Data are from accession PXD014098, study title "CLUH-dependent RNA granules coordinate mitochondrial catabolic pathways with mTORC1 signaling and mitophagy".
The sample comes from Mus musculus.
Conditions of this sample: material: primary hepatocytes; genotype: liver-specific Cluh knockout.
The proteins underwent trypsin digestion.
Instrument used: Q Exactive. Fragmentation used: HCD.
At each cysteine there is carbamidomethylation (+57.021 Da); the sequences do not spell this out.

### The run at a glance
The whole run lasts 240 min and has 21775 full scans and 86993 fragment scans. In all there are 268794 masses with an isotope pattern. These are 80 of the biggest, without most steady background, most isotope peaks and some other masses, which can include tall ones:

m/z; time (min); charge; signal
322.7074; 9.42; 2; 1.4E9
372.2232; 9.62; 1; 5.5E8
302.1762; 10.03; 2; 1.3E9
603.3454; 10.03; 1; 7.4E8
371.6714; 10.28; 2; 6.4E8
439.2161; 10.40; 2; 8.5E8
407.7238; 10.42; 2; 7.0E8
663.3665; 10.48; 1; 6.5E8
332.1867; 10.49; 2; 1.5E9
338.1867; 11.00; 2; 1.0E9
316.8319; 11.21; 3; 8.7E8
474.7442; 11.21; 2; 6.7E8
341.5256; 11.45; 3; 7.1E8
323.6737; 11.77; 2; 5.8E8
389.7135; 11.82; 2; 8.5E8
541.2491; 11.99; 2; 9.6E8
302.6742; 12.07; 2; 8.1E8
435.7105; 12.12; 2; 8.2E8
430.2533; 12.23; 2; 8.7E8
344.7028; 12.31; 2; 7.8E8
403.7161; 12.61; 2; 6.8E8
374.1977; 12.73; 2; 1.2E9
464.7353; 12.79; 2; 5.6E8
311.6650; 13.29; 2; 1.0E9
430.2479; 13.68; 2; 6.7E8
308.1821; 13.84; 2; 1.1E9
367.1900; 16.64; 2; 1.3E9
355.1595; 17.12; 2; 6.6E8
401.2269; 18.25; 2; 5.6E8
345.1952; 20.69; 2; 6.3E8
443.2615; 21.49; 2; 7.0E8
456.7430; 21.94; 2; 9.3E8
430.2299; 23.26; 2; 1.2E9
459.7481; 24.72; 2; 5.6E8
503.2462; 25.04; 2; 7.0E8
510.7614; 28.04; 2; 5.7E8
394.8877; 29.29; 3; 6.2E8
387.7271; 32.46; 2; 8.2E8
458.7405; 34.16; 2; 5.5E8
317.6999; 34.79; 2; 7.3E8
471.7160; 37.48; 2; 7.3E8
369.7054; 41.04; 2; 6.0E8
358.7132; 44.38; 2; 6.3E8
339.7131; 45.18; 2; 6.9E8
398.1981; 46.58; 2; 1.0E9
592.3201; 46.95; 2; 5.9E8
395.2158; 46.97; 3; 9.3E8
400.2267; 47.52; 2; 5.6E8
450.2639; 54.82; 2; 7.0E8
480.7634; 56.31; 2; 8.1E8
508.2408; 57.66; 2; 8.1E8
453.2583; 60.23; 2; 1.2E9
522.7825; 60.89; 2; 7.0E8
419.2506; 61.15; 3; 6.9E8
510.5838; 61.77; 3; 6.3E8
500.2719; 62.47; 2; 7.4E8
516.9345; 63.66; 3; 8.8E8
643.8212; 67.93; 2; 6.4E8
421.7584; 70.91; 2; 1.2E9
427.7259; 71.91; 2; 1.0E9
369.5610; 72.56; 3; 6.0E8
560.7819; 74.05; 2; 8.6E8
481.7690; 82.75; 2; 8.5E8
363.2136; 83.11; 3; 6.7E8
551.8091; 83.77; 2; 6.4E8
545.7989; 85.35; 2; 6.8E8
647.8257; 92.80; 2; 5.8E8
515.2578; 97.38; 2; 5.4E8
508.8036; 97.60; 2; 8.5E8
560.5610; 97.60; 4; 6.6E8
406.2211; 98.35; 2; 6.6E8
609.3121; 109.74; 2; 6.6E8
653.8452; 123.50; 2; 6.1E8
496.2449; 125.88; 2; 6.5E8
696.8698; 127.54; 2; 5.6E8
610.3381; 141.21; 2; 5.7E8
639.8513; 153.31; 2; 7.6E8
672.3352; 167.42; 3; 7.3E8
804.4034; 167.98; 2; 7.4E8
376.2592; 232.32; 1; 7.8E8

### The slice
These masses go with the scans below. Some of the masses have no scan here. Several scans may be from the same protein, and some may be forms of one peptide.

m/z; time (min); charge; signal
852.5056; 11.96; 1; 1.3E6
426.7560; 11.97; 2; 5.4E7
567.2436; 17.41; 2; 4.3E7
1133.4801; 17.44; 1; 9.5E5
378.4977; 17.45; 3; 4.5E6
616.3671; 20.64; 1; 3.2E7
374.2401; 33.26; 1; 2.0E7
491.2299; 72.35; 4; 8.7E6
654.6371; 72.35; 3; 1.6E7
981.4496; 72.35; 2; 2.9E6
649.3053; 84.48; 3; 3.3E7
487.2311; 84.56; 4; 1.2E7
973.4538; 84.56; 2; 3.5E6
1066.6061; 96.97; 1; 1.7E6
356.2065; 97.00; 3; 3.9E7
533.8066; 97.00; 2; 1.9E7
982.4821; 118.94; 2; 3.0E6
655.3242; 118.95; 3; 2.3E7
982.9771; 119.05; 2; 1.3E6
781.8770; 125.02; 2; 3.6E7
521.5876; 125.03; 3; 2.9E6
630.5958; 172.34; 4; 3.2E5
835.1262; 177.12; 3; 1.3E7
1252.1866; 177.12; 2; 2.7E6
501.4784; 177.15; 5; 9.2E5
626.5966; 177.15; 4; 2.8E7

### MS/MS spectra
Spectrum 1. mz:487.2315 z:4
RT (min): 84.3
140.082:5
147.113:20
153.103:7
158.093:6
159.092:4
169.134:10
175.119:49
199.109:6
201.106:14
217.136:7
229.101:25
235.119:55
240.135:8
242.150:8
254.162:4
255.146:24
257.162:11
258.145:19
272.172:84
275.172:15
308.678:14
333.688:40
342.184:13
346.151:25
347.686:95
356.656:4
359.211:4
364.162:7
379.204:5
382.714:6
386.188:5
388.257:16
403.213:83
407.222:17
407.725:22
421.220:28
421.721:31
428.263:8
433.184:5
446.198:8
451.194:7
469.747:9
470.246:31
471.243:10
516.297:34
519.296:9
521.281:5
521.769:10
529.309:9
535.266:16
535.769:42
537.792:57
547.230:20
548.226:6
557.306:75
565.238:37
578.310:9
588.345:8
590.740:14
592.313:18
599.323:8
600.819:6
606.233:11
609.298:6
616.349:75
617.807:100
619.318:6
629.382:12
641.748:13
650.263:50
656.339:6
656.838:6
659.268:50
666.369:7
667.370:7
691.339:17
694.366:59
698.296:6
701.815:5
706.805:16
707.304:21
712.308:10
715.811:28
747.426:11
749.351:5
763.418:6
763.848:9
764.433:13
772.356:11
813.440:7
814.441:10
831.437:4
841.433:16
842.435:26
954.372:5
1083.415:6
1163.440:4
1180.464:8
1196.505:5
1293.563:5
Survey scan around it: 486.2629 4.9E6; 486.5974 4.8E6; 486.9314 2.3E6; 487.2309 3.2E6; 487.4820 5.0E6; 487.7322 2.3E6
What each peak is: [(158.093, "y1-NH3"), (175.119, "y1"), (201.106, "int(MP-CO)"), (229.101, "int(MP)"), (235.119, "b2"), (254.162, "y2-H2O"), (255.146, "y2-NH3"), (272.172, "y2"), (342.184, "int(LMP)"), (346.151, "b3-H2O"), (356.656, "b6^2"), (364.162, "b3"), (386.188, "y3-NH3"), (403.213, "y3"), (407.222, "y7-H2O^2"), (433.184, "b4-H2O"), (446.198, "int(SRSD)"), (451.194, "b4"), (516.297, "y4"), (537.792, "y9^2"), (547.230, "b5-H2O"), (565.238, "b5"), (609.298, "y10-NH3^2"), (617.807, "y10^2"), (629.382, "y5"), (650.263, "b11-H2O^2"), (659.268, "b11^2"), (691.339, "y11^2"), (706.805, "b12-H2O^2"), (707.304, "b12-NH3^2"), (712.308, "b6"), (715.811, "b12^2"), (772.356, "b13^2"), (831.437, "y7")]
Putative peptide: HPESNFCSRSDLLMPR (confidence 0.99)
From: Alcohol dehydrogenase 1 (Adh1, P00329)
Apparently also in the isolation window: SRALEHFPMLQK, 3+, precursor 486.26. Ions: y1 147.113, y2 275.172, y3 388.257, b4 428.263, y4 519.296, b5 557.306, y5 616.349, b6 694.366, y6 763.418, b7 841.433

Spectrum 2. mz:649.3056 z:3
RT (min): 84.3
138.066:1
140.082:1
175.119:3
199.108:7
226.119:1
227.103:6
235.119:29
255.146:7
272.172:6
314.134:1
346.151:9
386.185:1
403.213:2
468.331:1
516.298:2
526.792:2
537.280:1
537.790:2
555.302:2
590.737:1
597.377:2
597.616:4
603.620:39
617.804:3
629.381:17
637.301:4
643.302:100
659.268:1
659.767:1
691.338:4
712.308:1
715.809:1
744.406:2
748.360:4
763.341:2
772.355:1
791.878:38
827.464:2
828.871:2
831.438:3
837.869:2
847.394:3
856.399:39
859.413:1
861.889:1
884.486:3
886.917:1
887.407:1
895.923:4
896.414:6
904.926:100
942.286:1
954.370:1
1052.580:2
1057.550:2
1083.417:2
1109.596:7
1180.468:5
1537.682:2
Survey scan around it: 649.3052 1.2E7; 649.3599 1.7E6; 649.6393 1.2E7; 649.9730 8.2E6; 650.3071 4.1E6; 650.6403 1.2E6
The same neutral mass as scan 1, in a different charge state and at about the same time. The peaks in common include scan 1's y2, y3, y4, y5, y7, y9^2, y10^2 and y11^2.
What each peak is: [(175.119, "y1"), (199.108, "int(PE-CO)"), (227.103, "int(PE)"), (235.119, "b2"), (255.146, "y2-NH3"), (272.172, "y2"), (314.134, "int(PES)"), (346.151, "b3-H2O"), (386.185, "y3-NH3"), (403.213, "y3"), (516.298, "y4"), (537.790, "y9^2"), (603.620, "y15^3"), (617.804, "y10^2"), (629.381, "y5"), (643.302, "prec-H2O^3"), (659.268, "b11^2"), (659.767, "b11^2 13C"), (691.338, "y11^2"), (712.308, "b6"), (715.809, "b12^2"), (744.406, "y6"), (748.360, "y12^2"), (763.341, "b13-H2O^2"), (772.355, "b13^2"), (791.878, "y13^2"), (828.871, "b14-H2O^2"), (831.438, "y7"), (837.869, "b14^2"), (847.394, "y14-H2O^2"), (856.399, "y14^2"), (895.923, "y15-H2O^2"), (896.414, "y15-NH3^2"), (904.926, "y15^2"), (1057.550, "y9-NH3")]
Putative peptide: HPESNFCSRSDLLMPR (confidence 0.99)
From: Alcohol dehydrogenase 1 (Adh1, P00329)

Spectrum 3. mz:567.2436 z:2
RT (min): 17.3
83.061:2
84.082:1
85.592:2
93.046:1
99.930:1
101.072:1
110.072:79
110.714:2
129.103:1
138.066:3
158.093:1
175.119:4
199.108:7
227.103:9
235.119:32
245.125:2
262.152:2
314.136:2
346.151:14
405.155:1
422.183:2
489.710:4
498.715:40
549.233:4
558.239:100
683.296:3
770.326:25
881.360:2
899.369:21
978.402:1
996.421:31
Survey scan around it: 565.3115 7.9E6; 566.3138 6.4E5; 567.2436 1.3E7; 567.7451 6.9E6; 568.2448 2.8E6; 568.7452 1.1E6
Against scan 2, the neutral mass is about 812.42 Da lighter. Shared peaks include that scan's b2 and y1. Shifted by that mass, divided by the ion's charge: scan 2's y15^2 to 498.715 (y8^2 here).
What each peak is: [(110.072, "H immonium"), (158.093, "y1-NH3"), (175.119, "y1"), (199.108, "int(PE-CO)"), (227.103, "int(PE)"), (235.119, "b2"), (245.125, "y2-NH3"), (262.152, "y2"), (314.136, "int(PES)"), (346.151, "b3-H2O"), (405.155, "y3-NH3"), (422.183, "y3"), (489.710, "y8-H2O^2"), (498.715, "y8^2"), (558.239, "prec-H2O^2"), (683.296, "y5"), (770.326, "y6"), (881.360, "y7-H2O"), (899.369, "y7"), (996.421, "y8")]
Putative peptide: HPESNFCSR (confidence 0.99)
From: Alcohol dehydrogenase 1 (Adh1, P00329)

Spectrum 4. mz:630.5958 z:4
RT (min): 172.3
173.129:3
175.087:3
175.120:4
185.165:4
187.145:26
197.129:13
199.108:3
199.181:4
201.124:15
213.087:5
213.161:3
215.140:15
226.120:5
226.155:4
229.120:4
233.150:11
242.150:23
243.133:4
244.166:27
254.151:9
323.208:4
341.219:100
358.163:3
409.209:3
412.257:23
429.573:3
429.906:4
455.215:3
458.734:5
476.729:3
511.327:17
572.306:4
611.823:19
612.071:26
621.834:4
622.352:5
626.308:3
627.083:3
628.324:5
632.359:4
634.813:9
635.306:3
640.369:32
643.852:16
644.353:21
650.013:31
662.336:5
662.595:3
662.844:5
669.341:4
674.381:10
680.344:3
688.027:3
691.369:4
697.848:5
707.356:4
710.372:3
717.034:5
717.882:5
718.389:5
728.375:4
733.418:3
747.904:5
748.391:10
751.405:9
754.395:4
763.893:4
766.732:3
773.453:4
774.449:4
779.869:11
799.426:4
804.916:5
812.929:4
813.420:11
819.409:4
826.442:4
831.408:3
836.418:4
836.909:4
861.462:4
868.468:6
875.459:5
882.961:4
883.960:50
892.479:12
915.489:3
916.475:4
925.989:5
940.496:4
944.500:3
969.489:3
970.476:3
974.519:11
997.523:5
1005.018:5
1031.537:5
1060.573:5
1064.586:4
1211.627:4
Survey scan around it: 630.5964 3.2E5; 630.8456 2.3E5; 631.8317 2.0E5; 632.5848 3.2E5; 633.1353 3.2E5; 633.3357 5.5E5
What each peak is: [(226.155, "y2-H2O"), (242.150, "b3"), (244.166, "y2"), (323.208, "y3-H2O"), (341.219, "y3"), (358.163, "int(IED)"), (412.257, "y4"), (511.327, "y5"), (622.352, "y6-H2O"), (640.369, "y6"), (799.426, "b7"), (826.442, "b14^2"), (868.468, "y8"), (875.459, "b15-NH3^2"), (883.960, "b15^2"), (940.496, "b16^2"), (997.523, "y9"), (1005.018, "b17^2"), (1064.586, "b9")]
Putative peptide: AAVLW[+15.9949]ELHKPFTIEDIEVAPPK (confidence 0.60); else AAVLWELH[+15.9949]KPFTIEDIEVAPPK (confidence 0.05); else other (confidence 0.35)
The fragments leave the site open.
From: Alcohol dehydrogenase 1 (Adh1, P00329), if the peptide is right

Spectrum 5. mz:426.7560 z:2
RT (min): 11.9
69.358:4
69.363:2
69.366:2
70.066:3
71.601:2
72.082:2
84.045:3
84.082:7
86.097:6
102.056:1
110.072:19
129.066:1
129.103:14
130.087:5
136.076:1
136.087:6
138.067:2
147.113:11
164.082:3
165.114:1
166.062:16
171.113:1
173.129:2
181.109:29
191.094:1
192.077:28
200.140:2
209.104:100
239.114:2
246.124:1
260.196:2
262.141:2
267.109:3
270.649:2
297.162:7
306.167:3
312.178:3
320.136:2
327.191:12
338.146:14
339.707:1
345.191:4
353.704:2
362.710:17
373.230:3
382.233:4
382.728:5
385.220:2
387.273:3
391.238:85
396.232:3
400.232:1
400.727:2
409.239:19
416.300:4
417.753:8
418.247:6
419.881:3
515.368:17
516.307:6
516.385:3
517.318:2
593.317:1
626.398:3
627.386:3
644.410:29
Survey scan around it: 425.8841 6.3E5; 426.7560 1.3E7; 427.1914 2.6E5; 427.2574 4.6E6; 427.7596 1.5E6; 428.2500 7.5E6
What each peak is: [(72.082, "V immonium"), (84.045, "E-H2O immonium"), (84.082, "K-NH3 immonium"), (86.097, "L/I immonium"), (102.056, "E immonium"), (110.072, "H immonium"), (129.103, "y1-H2O"), (130.087, "y1-NH3"), (147.113, "y1"), (181.109, "a2"), (191.094, "b2-H2O"), (209.104, "b2"), (239.114, "int(HE-CO)"), (260.196, "y2"), (267.109, "int(HE)"), (297.162, "b5^2"), (320.136, "b3-H2O"), (338.146, "b3"), (345.191, "b6-NH3^2"), (353.704, "b6^2"), (382.233, "y6-H2O^2"), (382.728, "y6-NH3^2"), (385.220, "int(EVR)"), (391.238, "y6^2"), (416.300, "y3"), (417.753, "prec-H2O^2"), (418.247, "prec-NH3^2"), (515.368, "y4"), (593.317, "b5"), (626.398, "y5-H2O"), (627.386, "y5-NH3"), (644.410, "y5")]
Putative peptide: AHEVRIK (confidence 0.99)
From: Alcohol dehydrogenase 1 (Adh1, P00329) (or a close relative)

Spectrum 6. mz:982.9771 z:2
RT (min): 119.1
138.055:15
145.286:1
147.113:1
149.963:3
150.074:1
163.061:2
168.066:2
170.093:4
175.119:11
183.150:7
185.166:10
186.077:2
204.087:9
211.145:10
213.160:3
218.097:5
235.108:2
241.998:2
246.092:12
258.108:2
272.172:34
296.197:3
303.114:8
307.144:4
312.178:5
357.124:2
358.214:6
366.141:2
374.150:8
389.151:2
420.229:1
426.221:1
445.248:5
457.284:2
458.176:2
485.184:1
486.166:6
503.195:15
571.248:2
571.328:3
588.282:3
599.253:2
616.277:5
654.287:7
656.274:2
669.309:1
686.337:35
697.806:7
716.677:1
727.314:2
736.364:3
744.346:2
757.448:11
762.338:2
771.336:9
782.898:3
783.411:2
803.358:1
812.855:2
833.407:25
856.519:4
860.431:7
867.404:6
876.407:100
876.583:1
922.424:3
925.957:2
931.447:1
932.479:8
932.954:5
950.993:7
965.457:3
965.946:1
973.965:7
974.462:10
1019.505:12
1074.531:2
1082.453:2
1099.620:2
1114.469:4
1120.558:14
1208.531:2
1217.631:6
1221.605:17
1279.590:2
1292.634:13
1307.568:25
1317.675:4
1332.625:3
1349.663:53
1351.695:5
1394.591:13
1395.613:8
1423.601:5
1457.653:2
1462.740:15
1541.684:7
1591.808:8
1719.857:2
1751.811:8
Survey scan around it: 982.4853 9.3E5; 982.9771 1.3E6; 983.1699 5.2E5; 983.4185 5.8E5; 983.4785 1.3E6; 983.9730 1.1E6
What each peak is: [(147.113, "y1"), (185.166, "a2"), (213.160, "b2"), (307.144, "y2"), (358.214, "int(PLF)"), (420.229, "y3"), (445.248, "int(PLFS)"), (654.287, "y10^2"), (697.806, "y11^2"), (736.364, "y5"), (762.338, "y12-H2O^2"), (771.336, "y12^2"), (867.404, "y14-H2O^2"), (876.407, "y14^2"), (922.424, "y7"), (932.954, "y15^2"), (973.965, "prec-NH3^2"), (974.462, "prec-NH3^2 13C"), (1082.453, "y8"), (1307.568, "y10"), (1394.591, "y11"), (1541.684, "y12"), (1751.811, "y14")]
Putative peptide: VIPLFSPQCGECRICK via the M+1 peak (confidence 0.90)
From: Alcohol dehydrogenase 1 (Adh1, P00329)

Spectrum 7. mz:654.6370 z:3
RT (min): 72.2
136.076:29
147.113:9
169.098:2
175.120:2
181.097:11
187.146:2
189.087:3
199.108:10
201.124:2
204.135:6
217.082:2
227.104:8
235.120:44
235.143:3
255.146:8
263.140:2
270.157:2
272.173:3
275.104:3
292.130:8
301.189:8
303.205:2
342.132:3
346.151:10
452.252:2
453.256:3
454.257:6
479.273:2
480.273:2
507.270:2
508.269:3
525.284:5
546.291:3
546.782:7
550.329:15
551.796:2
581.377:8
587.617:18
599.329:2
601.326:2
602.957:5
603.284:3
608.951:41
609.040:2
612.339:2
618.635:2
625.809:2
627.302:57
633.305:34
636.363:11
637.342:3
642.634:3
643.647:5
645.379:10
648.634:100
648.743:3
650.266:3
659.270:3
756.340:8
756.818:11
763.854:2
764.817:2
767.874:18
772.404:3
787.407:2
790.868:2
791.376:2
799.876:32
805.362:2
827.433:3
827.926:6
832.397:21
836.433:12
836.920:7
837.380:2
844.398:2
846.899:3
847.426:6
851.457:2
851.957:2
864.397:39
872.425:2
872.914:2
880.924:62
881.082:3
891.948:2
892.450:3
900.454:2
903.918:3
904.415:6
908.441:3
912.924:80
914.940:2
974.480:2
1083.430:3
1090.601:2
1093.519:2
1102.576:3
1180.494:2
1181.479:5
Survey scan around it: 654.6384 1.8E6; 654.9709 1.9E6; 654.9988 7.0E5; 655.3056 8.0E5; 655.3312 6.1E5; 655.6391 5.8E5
Against scan 1, this peptide measures about 15.99 Da heavier. Shared peaks include scan 1's b2, b11^2, y1 and y2. Moved by the same mass, divided by the ion's charge: that scan's y5 to 645.379, y10^2 to 625.809.
What each peak is: [(175.120, "y1"), (235.120, "b2"), (255.146, "y2-NH3"), (272.173, "y2"), (346.151, "b3-H2O"), (581.377, "y5-CH4SO"), (608.951, "y15^3"), (625.809, "y10^2"), (633.305, "prec-CH4SO^3"), (645.379, "y5"), (648.634, "prec-H2O^3"), (650.266, "b11-H2O^2"), (659.270, "b11^2"), (767.874, "y13-CH4SO^2"), (790.868, "y13-H2O^2"), (791.376, "y13-H2O^2 13C"), (799.876, "y13^2"), (832.397, "y14-CH4SO^2"), (864.397, "y14^2"), (880.924, "y15-CH4SO^2"), (903.918, "y15-H2O^2"), (904.415, "y15-NH3^2"), (912.924, "y15^2")]
Putative peptide: HPESNFCSRSDLLM[+15.9949]PR (confidence 0.99)
From: Alcohol dehydrogenase 1 (Adh1, P00329)

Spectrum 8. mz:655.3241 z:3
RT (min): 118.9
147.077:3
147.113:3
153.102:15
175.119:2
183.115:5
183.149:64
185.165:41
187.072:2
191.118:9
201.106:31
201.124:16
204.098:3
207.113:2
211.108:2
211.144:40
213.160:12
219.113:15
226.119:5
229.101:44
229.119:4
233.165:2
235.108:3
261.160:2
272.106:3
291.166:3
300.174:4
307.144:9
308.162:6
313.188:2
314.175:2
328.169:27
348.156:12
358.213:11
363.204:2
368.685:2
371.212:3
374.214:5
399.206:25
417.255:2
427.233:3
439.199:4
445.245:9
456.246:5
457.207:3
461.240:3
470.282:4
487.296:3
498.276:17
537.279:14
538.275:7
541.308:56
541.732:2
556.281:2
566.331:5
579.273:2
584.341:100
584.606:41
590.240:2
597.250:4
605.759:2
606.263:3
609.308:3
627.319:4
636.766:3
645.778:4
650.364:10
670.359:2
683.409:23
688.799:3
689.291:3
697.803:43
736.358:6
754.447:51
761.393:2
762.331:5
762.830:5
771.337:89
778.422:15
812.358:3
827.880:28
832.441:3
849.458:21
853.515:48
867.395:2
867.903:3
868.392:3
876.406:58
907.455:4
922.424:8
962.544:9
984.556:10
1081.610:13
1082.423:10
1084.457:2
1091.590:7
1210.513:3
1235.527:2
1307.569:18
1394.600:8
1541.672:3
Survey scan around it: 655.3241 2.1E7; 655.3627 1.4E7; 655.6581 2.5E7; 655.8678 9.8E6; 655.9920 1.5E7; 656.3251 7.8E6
What each peak is: [(147.113, "y1"), (185.165, "a2"), (213.160, "b2"), (307.144, "y2"), (358.213, "int(PLF)"), (368.685, "y5^2"), (445.245, "int(PLFS)"), (541.732, "y8^2"), (584.606, "y14^3"), (597.250, "y9-NH3^2"), (605.759, "y9^2"), (606.263, "y9^2 13C"), (645.778, "y10-NH3^2"), (670.359, "int(PLFSPQ)"), (688.799, "y11-H2O^2"), (689.291, "y11-NH3^2"), (697.803, "y11^2"), (736.358, "y5"), (754.447, "b7"), (762.331, "y12-H2O^2"), (762.830, "y12-NH3^2"), (771.337, "y12^2"), (827.880, "y13^2"), (867.395, "y14-H2O^2"), (867.903, "y14-H2O^2 13C"), (876.406, "y14^2"), (922.424, "y7"), (1210.513, "y9"), (1307.569, "y10"), (1394.600, "y11"), (1541.672, "y12")]
Putative peptide: VIPLFSPQCGECRICK (confidence 0.99)
From: Alcohol dehydrogenase 1 (Adh1, P00329)
Apparently also in the isolation window: EVPMVAVPPVGSK, 2+, precursor 655.36. Ions: b2 229.119, y3 291.166, b5 556.281, y6 584.341, b6 627.319, y7 683.409, y9 853.515, y10 984.556, y11 1081.610

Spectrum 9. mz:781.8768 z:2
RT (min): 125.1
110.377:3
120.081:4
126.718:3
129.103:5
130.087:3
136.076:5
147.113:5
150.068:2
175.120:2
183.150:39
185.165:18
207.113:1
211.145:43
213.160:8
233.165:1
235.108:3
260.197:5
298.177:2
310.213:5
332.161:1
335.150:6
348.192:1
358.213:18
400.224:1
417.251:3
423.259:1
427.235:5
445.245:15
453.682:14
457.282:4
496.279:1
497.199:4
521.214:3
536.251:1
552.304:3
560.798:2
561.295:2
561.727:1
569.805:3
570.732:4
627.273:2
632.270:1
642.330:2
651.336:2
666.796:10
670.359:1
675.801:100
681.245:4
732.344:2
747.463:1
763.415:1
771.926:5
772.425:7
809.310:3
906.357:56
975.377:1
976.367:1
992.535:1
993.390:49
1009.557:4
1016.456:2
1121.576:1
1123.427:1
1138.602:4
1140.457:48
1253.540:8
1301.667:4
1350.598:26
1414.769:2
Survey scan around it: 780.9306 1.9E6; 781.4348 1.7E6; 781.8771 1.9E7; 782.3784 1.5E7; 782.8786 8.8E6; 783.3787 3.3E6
Relative to scan 8, this peptide measures about 401.21 Da lighter. Shared peaks include that scan's b2. Shifted by that mass: scan 8's y5 to 335.150 (y2 here), y7 to 521.214 (y4 here), y9 to 809.310 (y6 here), y10 to 906.357 (y7 here), y11 to 993.390 (y8 here).
What each peak is: [(120.081, "F immonium"), (175.120, "y1"), (183.150, "int(IP-CO)"), (185.165, "a2"), (207.113, "int(FS-CO)"), (211.145, "int(IP)"), (213.160, "b2"), (235.108, "int(FS)"), (310.213, "b3"), (332.161, "int(FSP)"), (335.150, "y2"), (348.192, "int(LFS)"), (358.213, "int(PLF)"), (445.245, "int(PLFS)"), (453.682, "y7^2"), (497.199, "y8^2"), (521.214, "y4"), (561.727, "y9-H2O^2"), (570.732, "y9^2"), (627.273, "y10^2"), (666.796, "y11-H2O^2"), (670.359, "int(PLFSPQ)"), (675.801, "y11^2"), (681.245, "y5"), (732.344, "y12^2"), (809.310, "y6"), (906.357, "y7"), (975.377, "y8-H2O"), (976.367, "y8-NH3"), (993.390, "y8"), (1123.427, "y9-NH3"), (1140.457, "y9"), (1253.540, "y10"), (1350.598, "y11")]
Putative peptide: VIPLFSPQCGECR (confidence 0.99)
From: Alcohol dehydrogenase 1 (Adh1, P00329)
Apparently also in the isolation window: QHLRLVFDEYLK, 2+, precursor 780.93. Ions: y1 147.113, y2 260.197, y3 423.259, y4 552.304, b6 747.463, b8 1009.557, b9 1138.602, b10 1301.667

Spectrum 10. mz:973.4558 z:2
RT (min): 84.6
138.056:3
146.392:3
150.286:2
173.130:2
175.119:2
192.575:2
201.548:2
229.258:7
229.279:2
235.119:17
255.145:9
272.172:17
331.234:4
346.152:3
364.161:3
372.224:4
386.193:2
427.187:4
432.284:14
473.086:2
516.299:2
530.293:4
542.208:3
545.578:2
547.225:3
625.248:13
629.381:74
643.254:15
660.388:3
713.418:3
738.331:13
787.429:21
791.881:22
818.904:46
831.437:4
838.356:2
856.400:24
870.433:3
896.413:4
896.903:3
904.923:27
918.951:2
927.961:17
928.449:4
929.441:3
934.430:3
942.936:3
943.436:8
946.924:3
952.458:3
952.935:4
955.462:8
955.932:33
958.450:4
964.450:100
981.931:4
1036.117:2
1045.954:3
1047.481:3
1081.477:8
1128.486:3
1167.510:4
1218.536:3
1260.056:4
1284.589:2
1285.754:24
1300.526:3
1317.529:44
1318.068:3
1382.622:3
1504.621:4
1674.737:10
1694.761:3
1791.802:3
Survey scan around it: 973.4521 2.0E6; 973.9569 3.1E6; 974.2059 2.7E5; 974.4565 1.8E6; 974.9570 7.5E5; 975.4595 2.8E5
Same neutral mass as scan 1, at another charge and at about the same time. Recurring here: scan 1's b2, b3, y1, y2, y4, y5 and y7.
What each peak is: [(175.119, "y1"), (235.119, "b2"), (255.145, "y2-NH3"), (272.172, "y2"), (346.152, "b3-H2O"), (364.161, "b3"), (516.299, "y4"), (547.225, "b5-H2O"), (629.381, "y5"), (791.881, "y13^2"), (831.437, "y7"), (856.400, "y14^2"), (896.413, "y15-NH3^2"), (904.923, "y15^2"), (964.450, "prec-H2O^2"), (1317.529, "b11"), (1674.737, "b14"), (1694.761, "y14-NH3"), (1791.802, "y15-NH3")]
Putative peptide: HPESNFCSRSDLLMPR (confidence 0.99)
From: Alcohol dehydrogenase 1 (Adh1, P00329)

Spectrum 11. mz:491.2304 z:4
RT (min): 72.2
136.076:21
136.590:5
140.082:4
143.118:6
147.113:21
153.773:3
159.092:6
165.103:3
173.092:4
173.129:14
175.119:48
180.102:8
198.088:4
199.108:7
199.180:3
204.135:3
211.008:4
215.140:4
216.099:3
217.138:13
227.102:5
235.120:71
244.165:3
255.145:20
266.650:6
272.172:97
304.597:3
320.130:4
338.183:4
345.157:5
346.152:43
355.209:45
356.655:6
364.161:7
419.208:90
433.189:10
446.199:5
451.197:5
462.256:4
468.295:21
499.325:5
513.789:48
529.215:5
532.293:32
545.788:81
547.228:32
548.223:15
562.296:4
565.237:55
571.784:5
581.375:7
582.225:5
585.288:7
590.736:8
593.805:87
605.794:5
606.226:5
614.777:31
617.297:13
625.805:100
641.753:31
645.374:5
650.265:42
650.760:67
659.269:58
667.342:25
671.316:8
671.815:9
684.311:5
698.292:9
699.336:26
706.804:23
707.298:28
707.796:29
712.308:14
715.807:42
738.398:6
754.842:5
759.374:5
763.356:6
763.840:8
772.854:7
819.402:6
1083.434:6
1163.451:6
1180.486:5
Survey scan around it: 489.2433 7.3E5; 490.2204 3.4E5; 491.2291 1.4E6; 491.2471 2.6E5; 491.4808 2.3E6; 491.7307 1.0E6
Same neutral mass as scan 7, in a different charge state and at about the same time. Recurring here: scan 7's b2, b11^2, y1, y2, y5 and y10^2.
What each peak is: [(136.590, "y2^2"), (175.119, "y1"), (199.108, "int(PE-CO)"), (227.102, "int(PE)"), (235.120, "b2"), (255.145, "y2-NH3"), (266.650, "y4^2"), (272.172, "y2"), (346.152, "b3-H2O"), (355.209, "y3-CH4SO"), (356.655, "b6^2"), (364.161, "b3"), (419.208, "y3"), (433.189, "b4-H2O"), (446.199, "int(SRSD)"), (451.197, "b4"), (468.295, "y4-CH4SO"), (513.789, "y9-CH4SO^2"), (532.293, "y4"), (545.788, "y9^2"), (547.228, "b5-H2O"), (565.237, "b5"), (581.375, "y5-CH4SO"), (593.805, "y10-CH4SO^2"), (625.805, "y10^2"), (645.374, "y5"), (650.265, "b11-H2O^2"), (650.760, "b11-NH3^2"), (659.269, "b11^2"), (667.342, "y11-CH4SO^2"), (684.311, "a6"), (699.336, "y11^2"), (706.804, "b12-H2O^2"), (707.298, "b12-NH3^2"), (707.796, "b12-NH3^2 13C"), (712.308, "b6"), (715.807, "b12^2"), (763.840, "b13-NH3^2")]
Putative peptide: HPESNFCSRSDLLM[+15.9949]PR (confidence 0.99)
From: Alcohol dehydrogenase 1 (Adh1, P00329)

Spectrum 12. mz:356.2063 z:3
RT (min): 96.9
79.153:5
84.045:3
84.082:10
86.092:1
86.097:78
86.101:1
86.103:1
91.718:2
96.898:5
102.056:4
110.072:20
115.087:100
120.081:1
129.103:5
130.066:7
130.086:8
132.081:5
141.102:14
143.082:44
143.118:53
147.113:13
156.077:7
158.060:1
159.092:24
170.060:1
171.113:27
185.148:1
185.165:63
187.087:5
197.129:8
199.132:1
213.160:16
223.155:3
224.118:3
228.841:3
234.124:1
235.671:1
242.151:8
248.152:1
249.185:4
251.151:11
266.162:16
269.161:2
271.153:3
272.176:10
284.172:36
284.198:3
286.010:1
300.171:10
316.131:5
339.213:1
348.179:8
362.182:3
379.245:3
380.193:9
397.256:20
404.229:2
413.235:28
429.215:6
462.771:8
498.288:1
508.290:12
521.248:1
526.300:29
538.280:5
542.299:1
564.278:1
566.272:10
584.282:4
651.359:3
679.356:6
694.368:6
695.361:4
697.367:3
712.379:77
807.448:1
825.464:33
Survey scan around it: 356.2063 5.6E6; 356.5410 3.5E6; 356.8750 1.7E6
What each peak is: [(84.045, "E-H2O immonium"), (84.082, "K-NH3 immonium"), (86.097, "L/I immonium"), (102.056, "E immonium"), (110.072, "H immonium"), (115.087, "a2"), (129.103, "y1-H2O"), (130.086, "y1-NH3"), (143.082, "b2"), (143.118, "int(AV-CO)"), (147.113, "y1"), (159.092, "W immonium"), (171.113, "int(AV)"), (185.165, "int(VL-CO)"), (199.132, "y3^2"), (213.160, "int(VL)"), (223.155, "int(LH-CO)"), (242.151, "b3"), (251.151, "int(LH)"), (266.162, "y2-H2O"), (272.176, "int(LW-CO)"), (284.172, "y2"), (284.198, "int(AVL)"), (300.171, "int(LW)"), (316.131, "int(WE)"), (348.179, "y5-NH3^2"), (362.182, "int(ELH-H2O)"), (379.245, "y3-H2O"), (380.193, "int(ELH)"), (397.256, "y3"), (404.229, "y6-H2O^2"), (413.235, "y6^2"), (429.215, "int(LWE)"), (462.771, "y7^2"), (498.288, "y8^2"), (508.290, "y4-H2O"), (526.300, "y4"), (542.299, "int(LWEL)"), (566.272, "int(WELH)"), (694.368, "y5-H2O"), (712.379, "y5"), (807.448, "y6-H2O"), (825.464, "y6")]
Putative peptide: AAVLWELHK (confidence 0.99)
From: Alcohol dehydrogenase 1 (Adh1, P00329)

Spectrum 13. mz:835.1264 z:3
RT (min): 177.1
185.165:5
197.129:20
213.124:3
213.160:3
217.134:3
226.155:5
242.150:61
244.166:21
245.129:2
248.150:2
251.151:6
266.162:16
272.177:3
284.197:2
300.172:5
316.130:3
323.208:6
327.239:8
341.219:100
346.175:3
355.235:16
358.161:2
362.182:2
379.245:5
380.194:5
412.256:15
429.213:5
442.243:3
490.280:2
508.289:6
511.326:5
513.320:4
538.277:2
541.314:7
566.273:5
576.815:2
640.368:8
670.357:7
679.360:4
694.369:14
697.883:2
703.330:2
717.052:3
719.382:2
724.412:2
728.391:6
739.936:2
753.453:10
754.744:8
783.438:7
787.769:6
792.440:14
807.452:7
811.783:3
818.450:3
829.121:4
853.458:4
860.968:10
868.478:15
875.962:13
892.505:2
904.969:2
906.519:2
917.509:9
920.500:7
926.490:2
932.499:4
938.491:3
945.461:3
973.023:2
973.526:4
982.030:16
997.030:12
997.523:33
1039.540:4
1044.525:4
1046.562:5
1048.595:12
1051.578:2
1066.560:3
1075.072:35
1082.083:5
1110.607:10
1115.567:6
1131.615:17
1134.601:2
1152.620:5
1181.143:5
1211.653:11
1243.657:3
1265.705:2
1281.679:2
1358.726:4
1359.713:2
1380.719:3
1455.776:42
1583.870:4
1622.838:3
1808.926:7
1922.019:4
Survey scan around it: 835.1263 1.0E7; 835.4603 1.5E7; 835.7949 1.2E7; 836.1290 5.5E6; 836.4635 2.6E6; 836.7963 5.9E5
Compared with scan 12, the neutral mass is about 1436.76 Da heavier. Recurring here: that scan's b3. Moved by the same mass, divided by the ion's charge: scan 12's y1 to 1583.870 (y14 here), y3^2 to 917.509 (y16^2 here), y6^2 to 1131.615 (y19^2 here), y7^2 to 1181.143 (y20^2 here).
What each peak is: [(185.165, "int(VL-CO)"), (213.160, "int(VL)"), (217.134, "int(PF-CO)"), (226.155, "y2-H2O"), (242.150, "b3"), (244.166, "y2"), (245.129, "int(PF)"), (251.151, "int(LH)"), (266.162, "int(HK)"), (272.177, "int(LW-CO)"), (284.197, "int(AVL)"), (300.172, "int(LW)"), (316.130, "int(WE)"), (323.208, "y3-H2O"), (327.239, "a4"), (341.219, "y3"), (346.175, "int(PFT)"), (355.235, "b4"), (358.161, "int(IED)"), (362.182, "int(ELH-H2O)"), (379.245, "int(LHK)"), (380.194, "int(ELH)"), (412.256, "y4"), (429.213, "int(LWE)"), (508.289, "int(ELHK)"), (511.326, "y5"), (513.320, "a5"), (541.314, "b5"), (566.273, "int(WELH)"), (640.368, "y6"), (670.357, "b6"), (703.330, "int(PFTIED)"), (719.382, "y13-H2O^2"), (728.391, "y13^2"), (753.453, "y7"), (754.744, "y19^3"), (783.438, "b7"), (787.769, "y20^3"), (792.440, "y14^2"), (818.450, "b14^2"), (829.121, "prec-H2O^3"), (860.968, "y15^2"), (868.478, "y8"), (875.962, "b15^2"), (892.505, "a8"), (917.509, "y16^2"), (920.500, "b8"), (932.499, "b16^2"), (973.023, "y17-H2O^2"), (973.526, "y17-NH3^2"), (982.030, "y17^2"), (997.030, "b17^2"), (997.523, "y9"), (1046.562, "b18^2"), (1048.595, "b9"), (1066.560, "y18-NH3^2"), (1075.072, "y18^2"), (1082.083, "b19^2"), (1110.607, "y10"), (1131.615, "y19^2"), (1181.143, "y20^2"), (1211.653, "y11"), (1358.726, "y12"), (1455.776, "y13"), (1583.870, "y14")]
Putative peptide: AAVLWELHKPFTIEDIEVAPPK (confidence 0.99)
From: Alcohol dehydrogenase 1 (Adh1, P00329)

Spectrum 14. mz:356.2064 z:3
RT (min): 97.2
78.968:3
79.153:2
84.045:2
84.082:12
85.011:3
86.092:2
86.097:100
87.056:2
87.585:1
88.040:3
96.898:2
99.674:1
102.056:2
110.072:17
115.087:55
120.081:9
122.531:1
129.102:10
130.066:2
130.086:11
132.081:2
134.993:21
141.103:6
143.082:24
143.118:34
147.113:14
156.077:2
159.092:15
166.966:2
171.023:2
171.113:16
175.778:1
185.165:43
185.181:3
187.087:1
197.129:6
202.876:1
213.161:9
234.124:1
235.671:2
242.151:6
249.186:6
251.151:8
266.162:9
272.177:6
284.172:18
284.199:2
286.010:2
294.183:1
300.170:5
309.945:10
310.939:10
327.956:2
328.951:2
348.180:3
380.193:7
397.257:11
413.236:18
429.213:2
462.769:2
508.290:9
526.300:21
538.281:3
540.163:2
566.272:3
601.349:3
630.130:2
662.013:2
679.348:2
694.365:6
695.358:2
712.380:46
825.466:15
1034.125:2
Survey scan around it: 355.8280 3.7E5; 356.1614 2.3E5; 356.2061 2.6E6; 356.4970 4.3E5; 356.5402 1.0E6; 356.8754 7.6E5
Same precursor as scan 12 and at about the same time. Shared peaks include scan 12's y1, y2, y3, y4, y5, y6, y6^2 and y7^2.
What each peak is: [(84.045, "E-H2O immonium"), (84.082, "K-NH3 immonium"), (86.097, "L/I immonium"), (102.056, "E immonium"), (110.072, "H immonium"), (115.087, "a2"), (129.102, "y1-H2O"), (130.086, "y1-NH3"), (143.082, "b2"), (143.118, "int(AV-CO)"), (147.113, "y1"), (159.092, "W immonium"), (171.113, "int(AV)"), (185.165, "int(VL-CO)"), (213.161, "int(VL)"), (242.151, "b3"), (251.151, "int(LH)"), (266.162, "y2-H2O"), (272.177, "int(LW-CO)"), (284.172, "y2"), (284.199, "int(AVL)"), (300.170, "int(LW)"), (348.180, "y5-NH3^2"), (380.193, "int(ELH)"), (397.257, "y3"), (413.236, "y6^2"), (429.213, "int(LWE)"), (462.769, "y7^2"), (508.290, "y4-H2O"), (526.300, "y4"), (566.272, "int(WELH)"), (694.365, "y5-H2O"), (695.358, "y5-NH3"), (712.380, "y5"), (825.466, "y6")]
Putative peptide: AAVLWELHK (confidence 0.99)
From: Alcohol dehydrogenase 1 (Adh1, P00329)

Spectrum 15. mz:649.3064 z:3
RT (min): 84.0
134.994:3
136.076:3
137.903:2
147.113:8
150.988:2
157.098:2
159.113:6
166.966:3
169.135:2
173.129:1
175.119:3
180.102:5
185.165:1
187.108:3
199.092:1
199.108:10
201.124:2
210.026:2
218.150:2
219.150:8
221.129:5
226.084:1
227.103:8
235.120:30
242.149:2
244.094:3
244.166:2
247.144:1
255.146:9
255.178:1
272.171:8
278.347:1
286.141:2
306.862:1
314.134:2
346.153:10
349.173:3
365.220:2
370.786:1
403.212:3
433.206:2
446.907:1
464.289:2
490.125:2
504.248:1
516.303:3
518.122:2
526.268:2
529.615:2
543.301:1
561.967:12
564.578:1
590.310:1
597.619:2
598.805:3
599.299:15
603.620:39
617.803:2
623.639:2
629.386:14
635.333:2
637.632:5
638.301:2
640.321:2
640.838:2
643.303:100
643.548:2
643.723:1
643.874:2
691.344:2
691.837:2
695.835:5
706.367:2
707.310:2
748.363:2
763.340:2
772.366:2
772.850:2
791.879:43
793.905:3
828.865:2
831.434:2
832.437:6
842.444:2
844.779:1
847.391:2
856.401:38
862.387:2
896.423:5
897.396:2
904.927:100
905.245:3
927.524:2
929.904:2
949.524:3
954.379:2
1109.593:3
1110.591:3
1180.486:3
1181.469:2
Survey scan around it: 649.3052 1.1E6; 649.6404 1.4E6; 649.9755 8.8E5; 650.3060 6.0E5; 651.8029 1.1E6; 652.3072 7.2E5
Same neutral mass as scan 10, at another charge. Shared peaks include scan 10's y1, y2, y4, y5, y7, y13^2, y14^2 and y15^2.
What each peak is: [(175.119, "y1"), (199.108, "int(PE-CO)"), (227.103, "int(PE)"), (235.120, "b2"), (255.146, "y2-NH3"), (272.171, "y2"), (314.134, "int(PES)"), (346.153, "b3-H2O"), (403.212, "y3"), (516.303, "y4"), (603.620, "y15^3"), (617.803, "y10^2"), (629.386, "y5"), (643.303, "prec-H2O^3"), (691.344, "y11^2"), (707.310, "b12-NH3^2"), (748.363, "y12^2"), (763.340, "b13-H2O^2"), (772.366, "b13^2"), (791.879, "y13^2"), (828.865, "b14-H2O^2"), (831.434, "y7"), (847.391, "y14-H2O^2"), (856.401, "y14^2"), (896.423, "y15-NH3^2"), (904.927, "y15^2")]
Putative peptide: HPESNFCSRSDLLMPR (confidence 0.99)
From: Alcohol dehydrogenase 1 (Adh1, P00329)

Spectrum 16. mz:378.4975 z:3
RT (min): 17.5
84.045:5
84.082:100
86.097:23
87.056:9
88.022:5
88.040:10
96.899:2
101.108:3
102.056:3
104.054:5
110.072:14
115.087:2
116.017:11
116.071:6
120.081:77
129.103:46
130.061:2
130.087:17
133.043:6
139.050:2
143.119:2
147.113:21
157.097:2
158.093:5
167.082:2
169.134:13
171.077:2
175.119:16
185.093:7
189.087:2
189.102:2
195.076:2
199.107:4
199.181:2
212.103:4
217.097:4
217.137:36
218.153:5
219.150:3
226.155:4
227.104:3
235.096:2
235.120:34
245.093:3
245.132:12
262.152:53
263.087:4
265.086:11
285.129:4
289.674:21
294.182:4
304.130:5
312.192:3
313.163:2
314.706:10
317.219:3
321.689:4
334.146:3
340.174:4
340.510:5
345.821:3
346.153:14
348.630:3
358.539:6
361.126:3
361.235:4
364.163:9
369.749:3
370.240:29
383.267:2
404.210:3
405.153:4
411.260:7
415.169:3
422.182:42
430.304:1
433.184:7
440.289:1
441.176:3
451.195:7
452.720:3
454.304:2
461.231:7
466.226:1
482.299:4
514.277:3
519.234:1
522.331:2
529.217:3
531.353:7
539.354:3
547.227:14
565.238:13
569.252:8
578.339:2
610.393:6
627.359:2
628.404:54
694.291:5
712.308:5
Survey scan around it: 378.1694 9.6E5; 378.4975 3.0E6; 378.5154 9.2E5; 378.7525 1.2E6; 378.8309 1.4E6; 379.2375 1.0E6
Same neutral mass as scan 3, in a different charge state and at about the same time. The peaks in common include that scan's b2, y1, y2 and y3.
What each peak is: [(84.045, "E-H2O immonium"), (87.056, "N immonium"), (102.056, "E immonium"), (110.072, "H immonium"), (120.081, "F immonium"), (133.043, "C(cam) immonium"), (158.093, "y1-NH3"), (175.119, "y1"), (217.097, "b4-H2O^2"), (235.120, "b2"), (262.152, "y2"), (285.129, "y4^2"), (346.153, "b3-H2O"), (364.163, "b3"), (405.153, "y3-NH3"), (422.182, "y3"), (433.184, "b4-H2O"), (451.195, "b4"), (547.227, "b5-H2O"), (565.238, "b5"), (569.252, "y4"), (694.291, "b6-H2O"), (712.308, "b6")]
Putative peptide: HPESNFCSR (confidence 0.99)
From: Alcohol dehydrogenase 1 (Adh1, P00329)

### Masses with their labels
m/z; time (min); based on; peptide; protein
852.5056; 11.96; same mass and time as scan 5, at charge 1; AHEVRIK; Adh1 (or a close relative)
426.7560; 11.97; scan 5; AHEVRIK; Adh1 (or a close relative)
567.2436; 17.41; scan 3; HPESNFCSR; Adh1
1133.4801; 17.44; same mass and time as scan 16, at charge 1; HPESNFCSR; Adh1
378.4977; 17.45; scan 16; HPESNFCSR; Adh1
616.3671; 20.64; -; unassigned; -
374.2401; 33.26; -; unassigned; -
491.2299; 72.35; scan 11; HPESNFCSRSDLLM[+15.9949]PR; Adh1
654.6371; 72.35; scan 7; HPESNFCSRSDLLM[+15.9949]PR; Adh1
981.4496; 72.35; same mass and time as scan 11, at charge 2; HPESNFCSRSDLLM[+15.9949]PR; Adh1
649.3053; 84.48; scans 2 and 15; HPESNFCSRSDLLMPR; Adh1
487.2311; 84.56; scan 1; HPESNFCSRSDLLMPR; Adh1
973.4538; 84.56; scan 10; HPESNFCSRSDLLMPR; Adh1
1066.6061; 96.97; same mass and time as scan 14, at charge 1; AAVLWELHK; Adh1
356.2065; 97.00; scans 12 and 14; AAVLWELHK; Adh1
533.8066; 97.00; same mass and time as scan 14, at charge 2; AAVLWELHK; Adh1
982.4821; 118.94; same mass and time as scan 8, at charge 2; VIPLFSPQCGECRICK; Adh1
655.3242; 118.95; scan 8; VIPLFSPQCGECRICK; Adh1
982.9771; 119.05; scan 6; VIPLFSPQCGECRICK via the M+1 peak; Adh1
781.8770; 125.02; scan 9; VIPLFSPQCGECR; Adh1
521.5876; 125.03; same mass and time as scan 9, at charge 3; VIPLFSPQCGECR; Adh1
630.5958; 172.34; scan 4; AAVLW[+15.9949]ELHKPFTIEDIEVAPPK (uncertain); Adh1, if the peptide is right
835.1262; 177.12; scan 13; AAVLWELHKPFTIEDIEVAPPK; Adh1
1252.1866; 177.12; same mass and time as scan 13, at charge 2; AAVLWELHKPFTIEDIEVAPPK; Adh1
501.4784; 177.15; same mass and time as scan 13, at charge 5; AAVLWELHKPFTIEDIEVAPPK; Adh1
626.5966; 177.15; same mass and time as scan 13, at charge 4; AAVLWELHKPFTIEDIEVAPPK; Adh1

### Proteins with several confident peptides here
- Scans 1, 2, 3, 5, 6, 7, 8, 9, 10, 11, 12, 13, 14, 15 and 16: 7 peptides of Alcohol dehydrogenase 1 (Adh1, P00329). These scans cover residues 12-40 and 90-121 of its 375 residues. 1 of the peptides could also come from a close relative. Scan 4 may belong here too.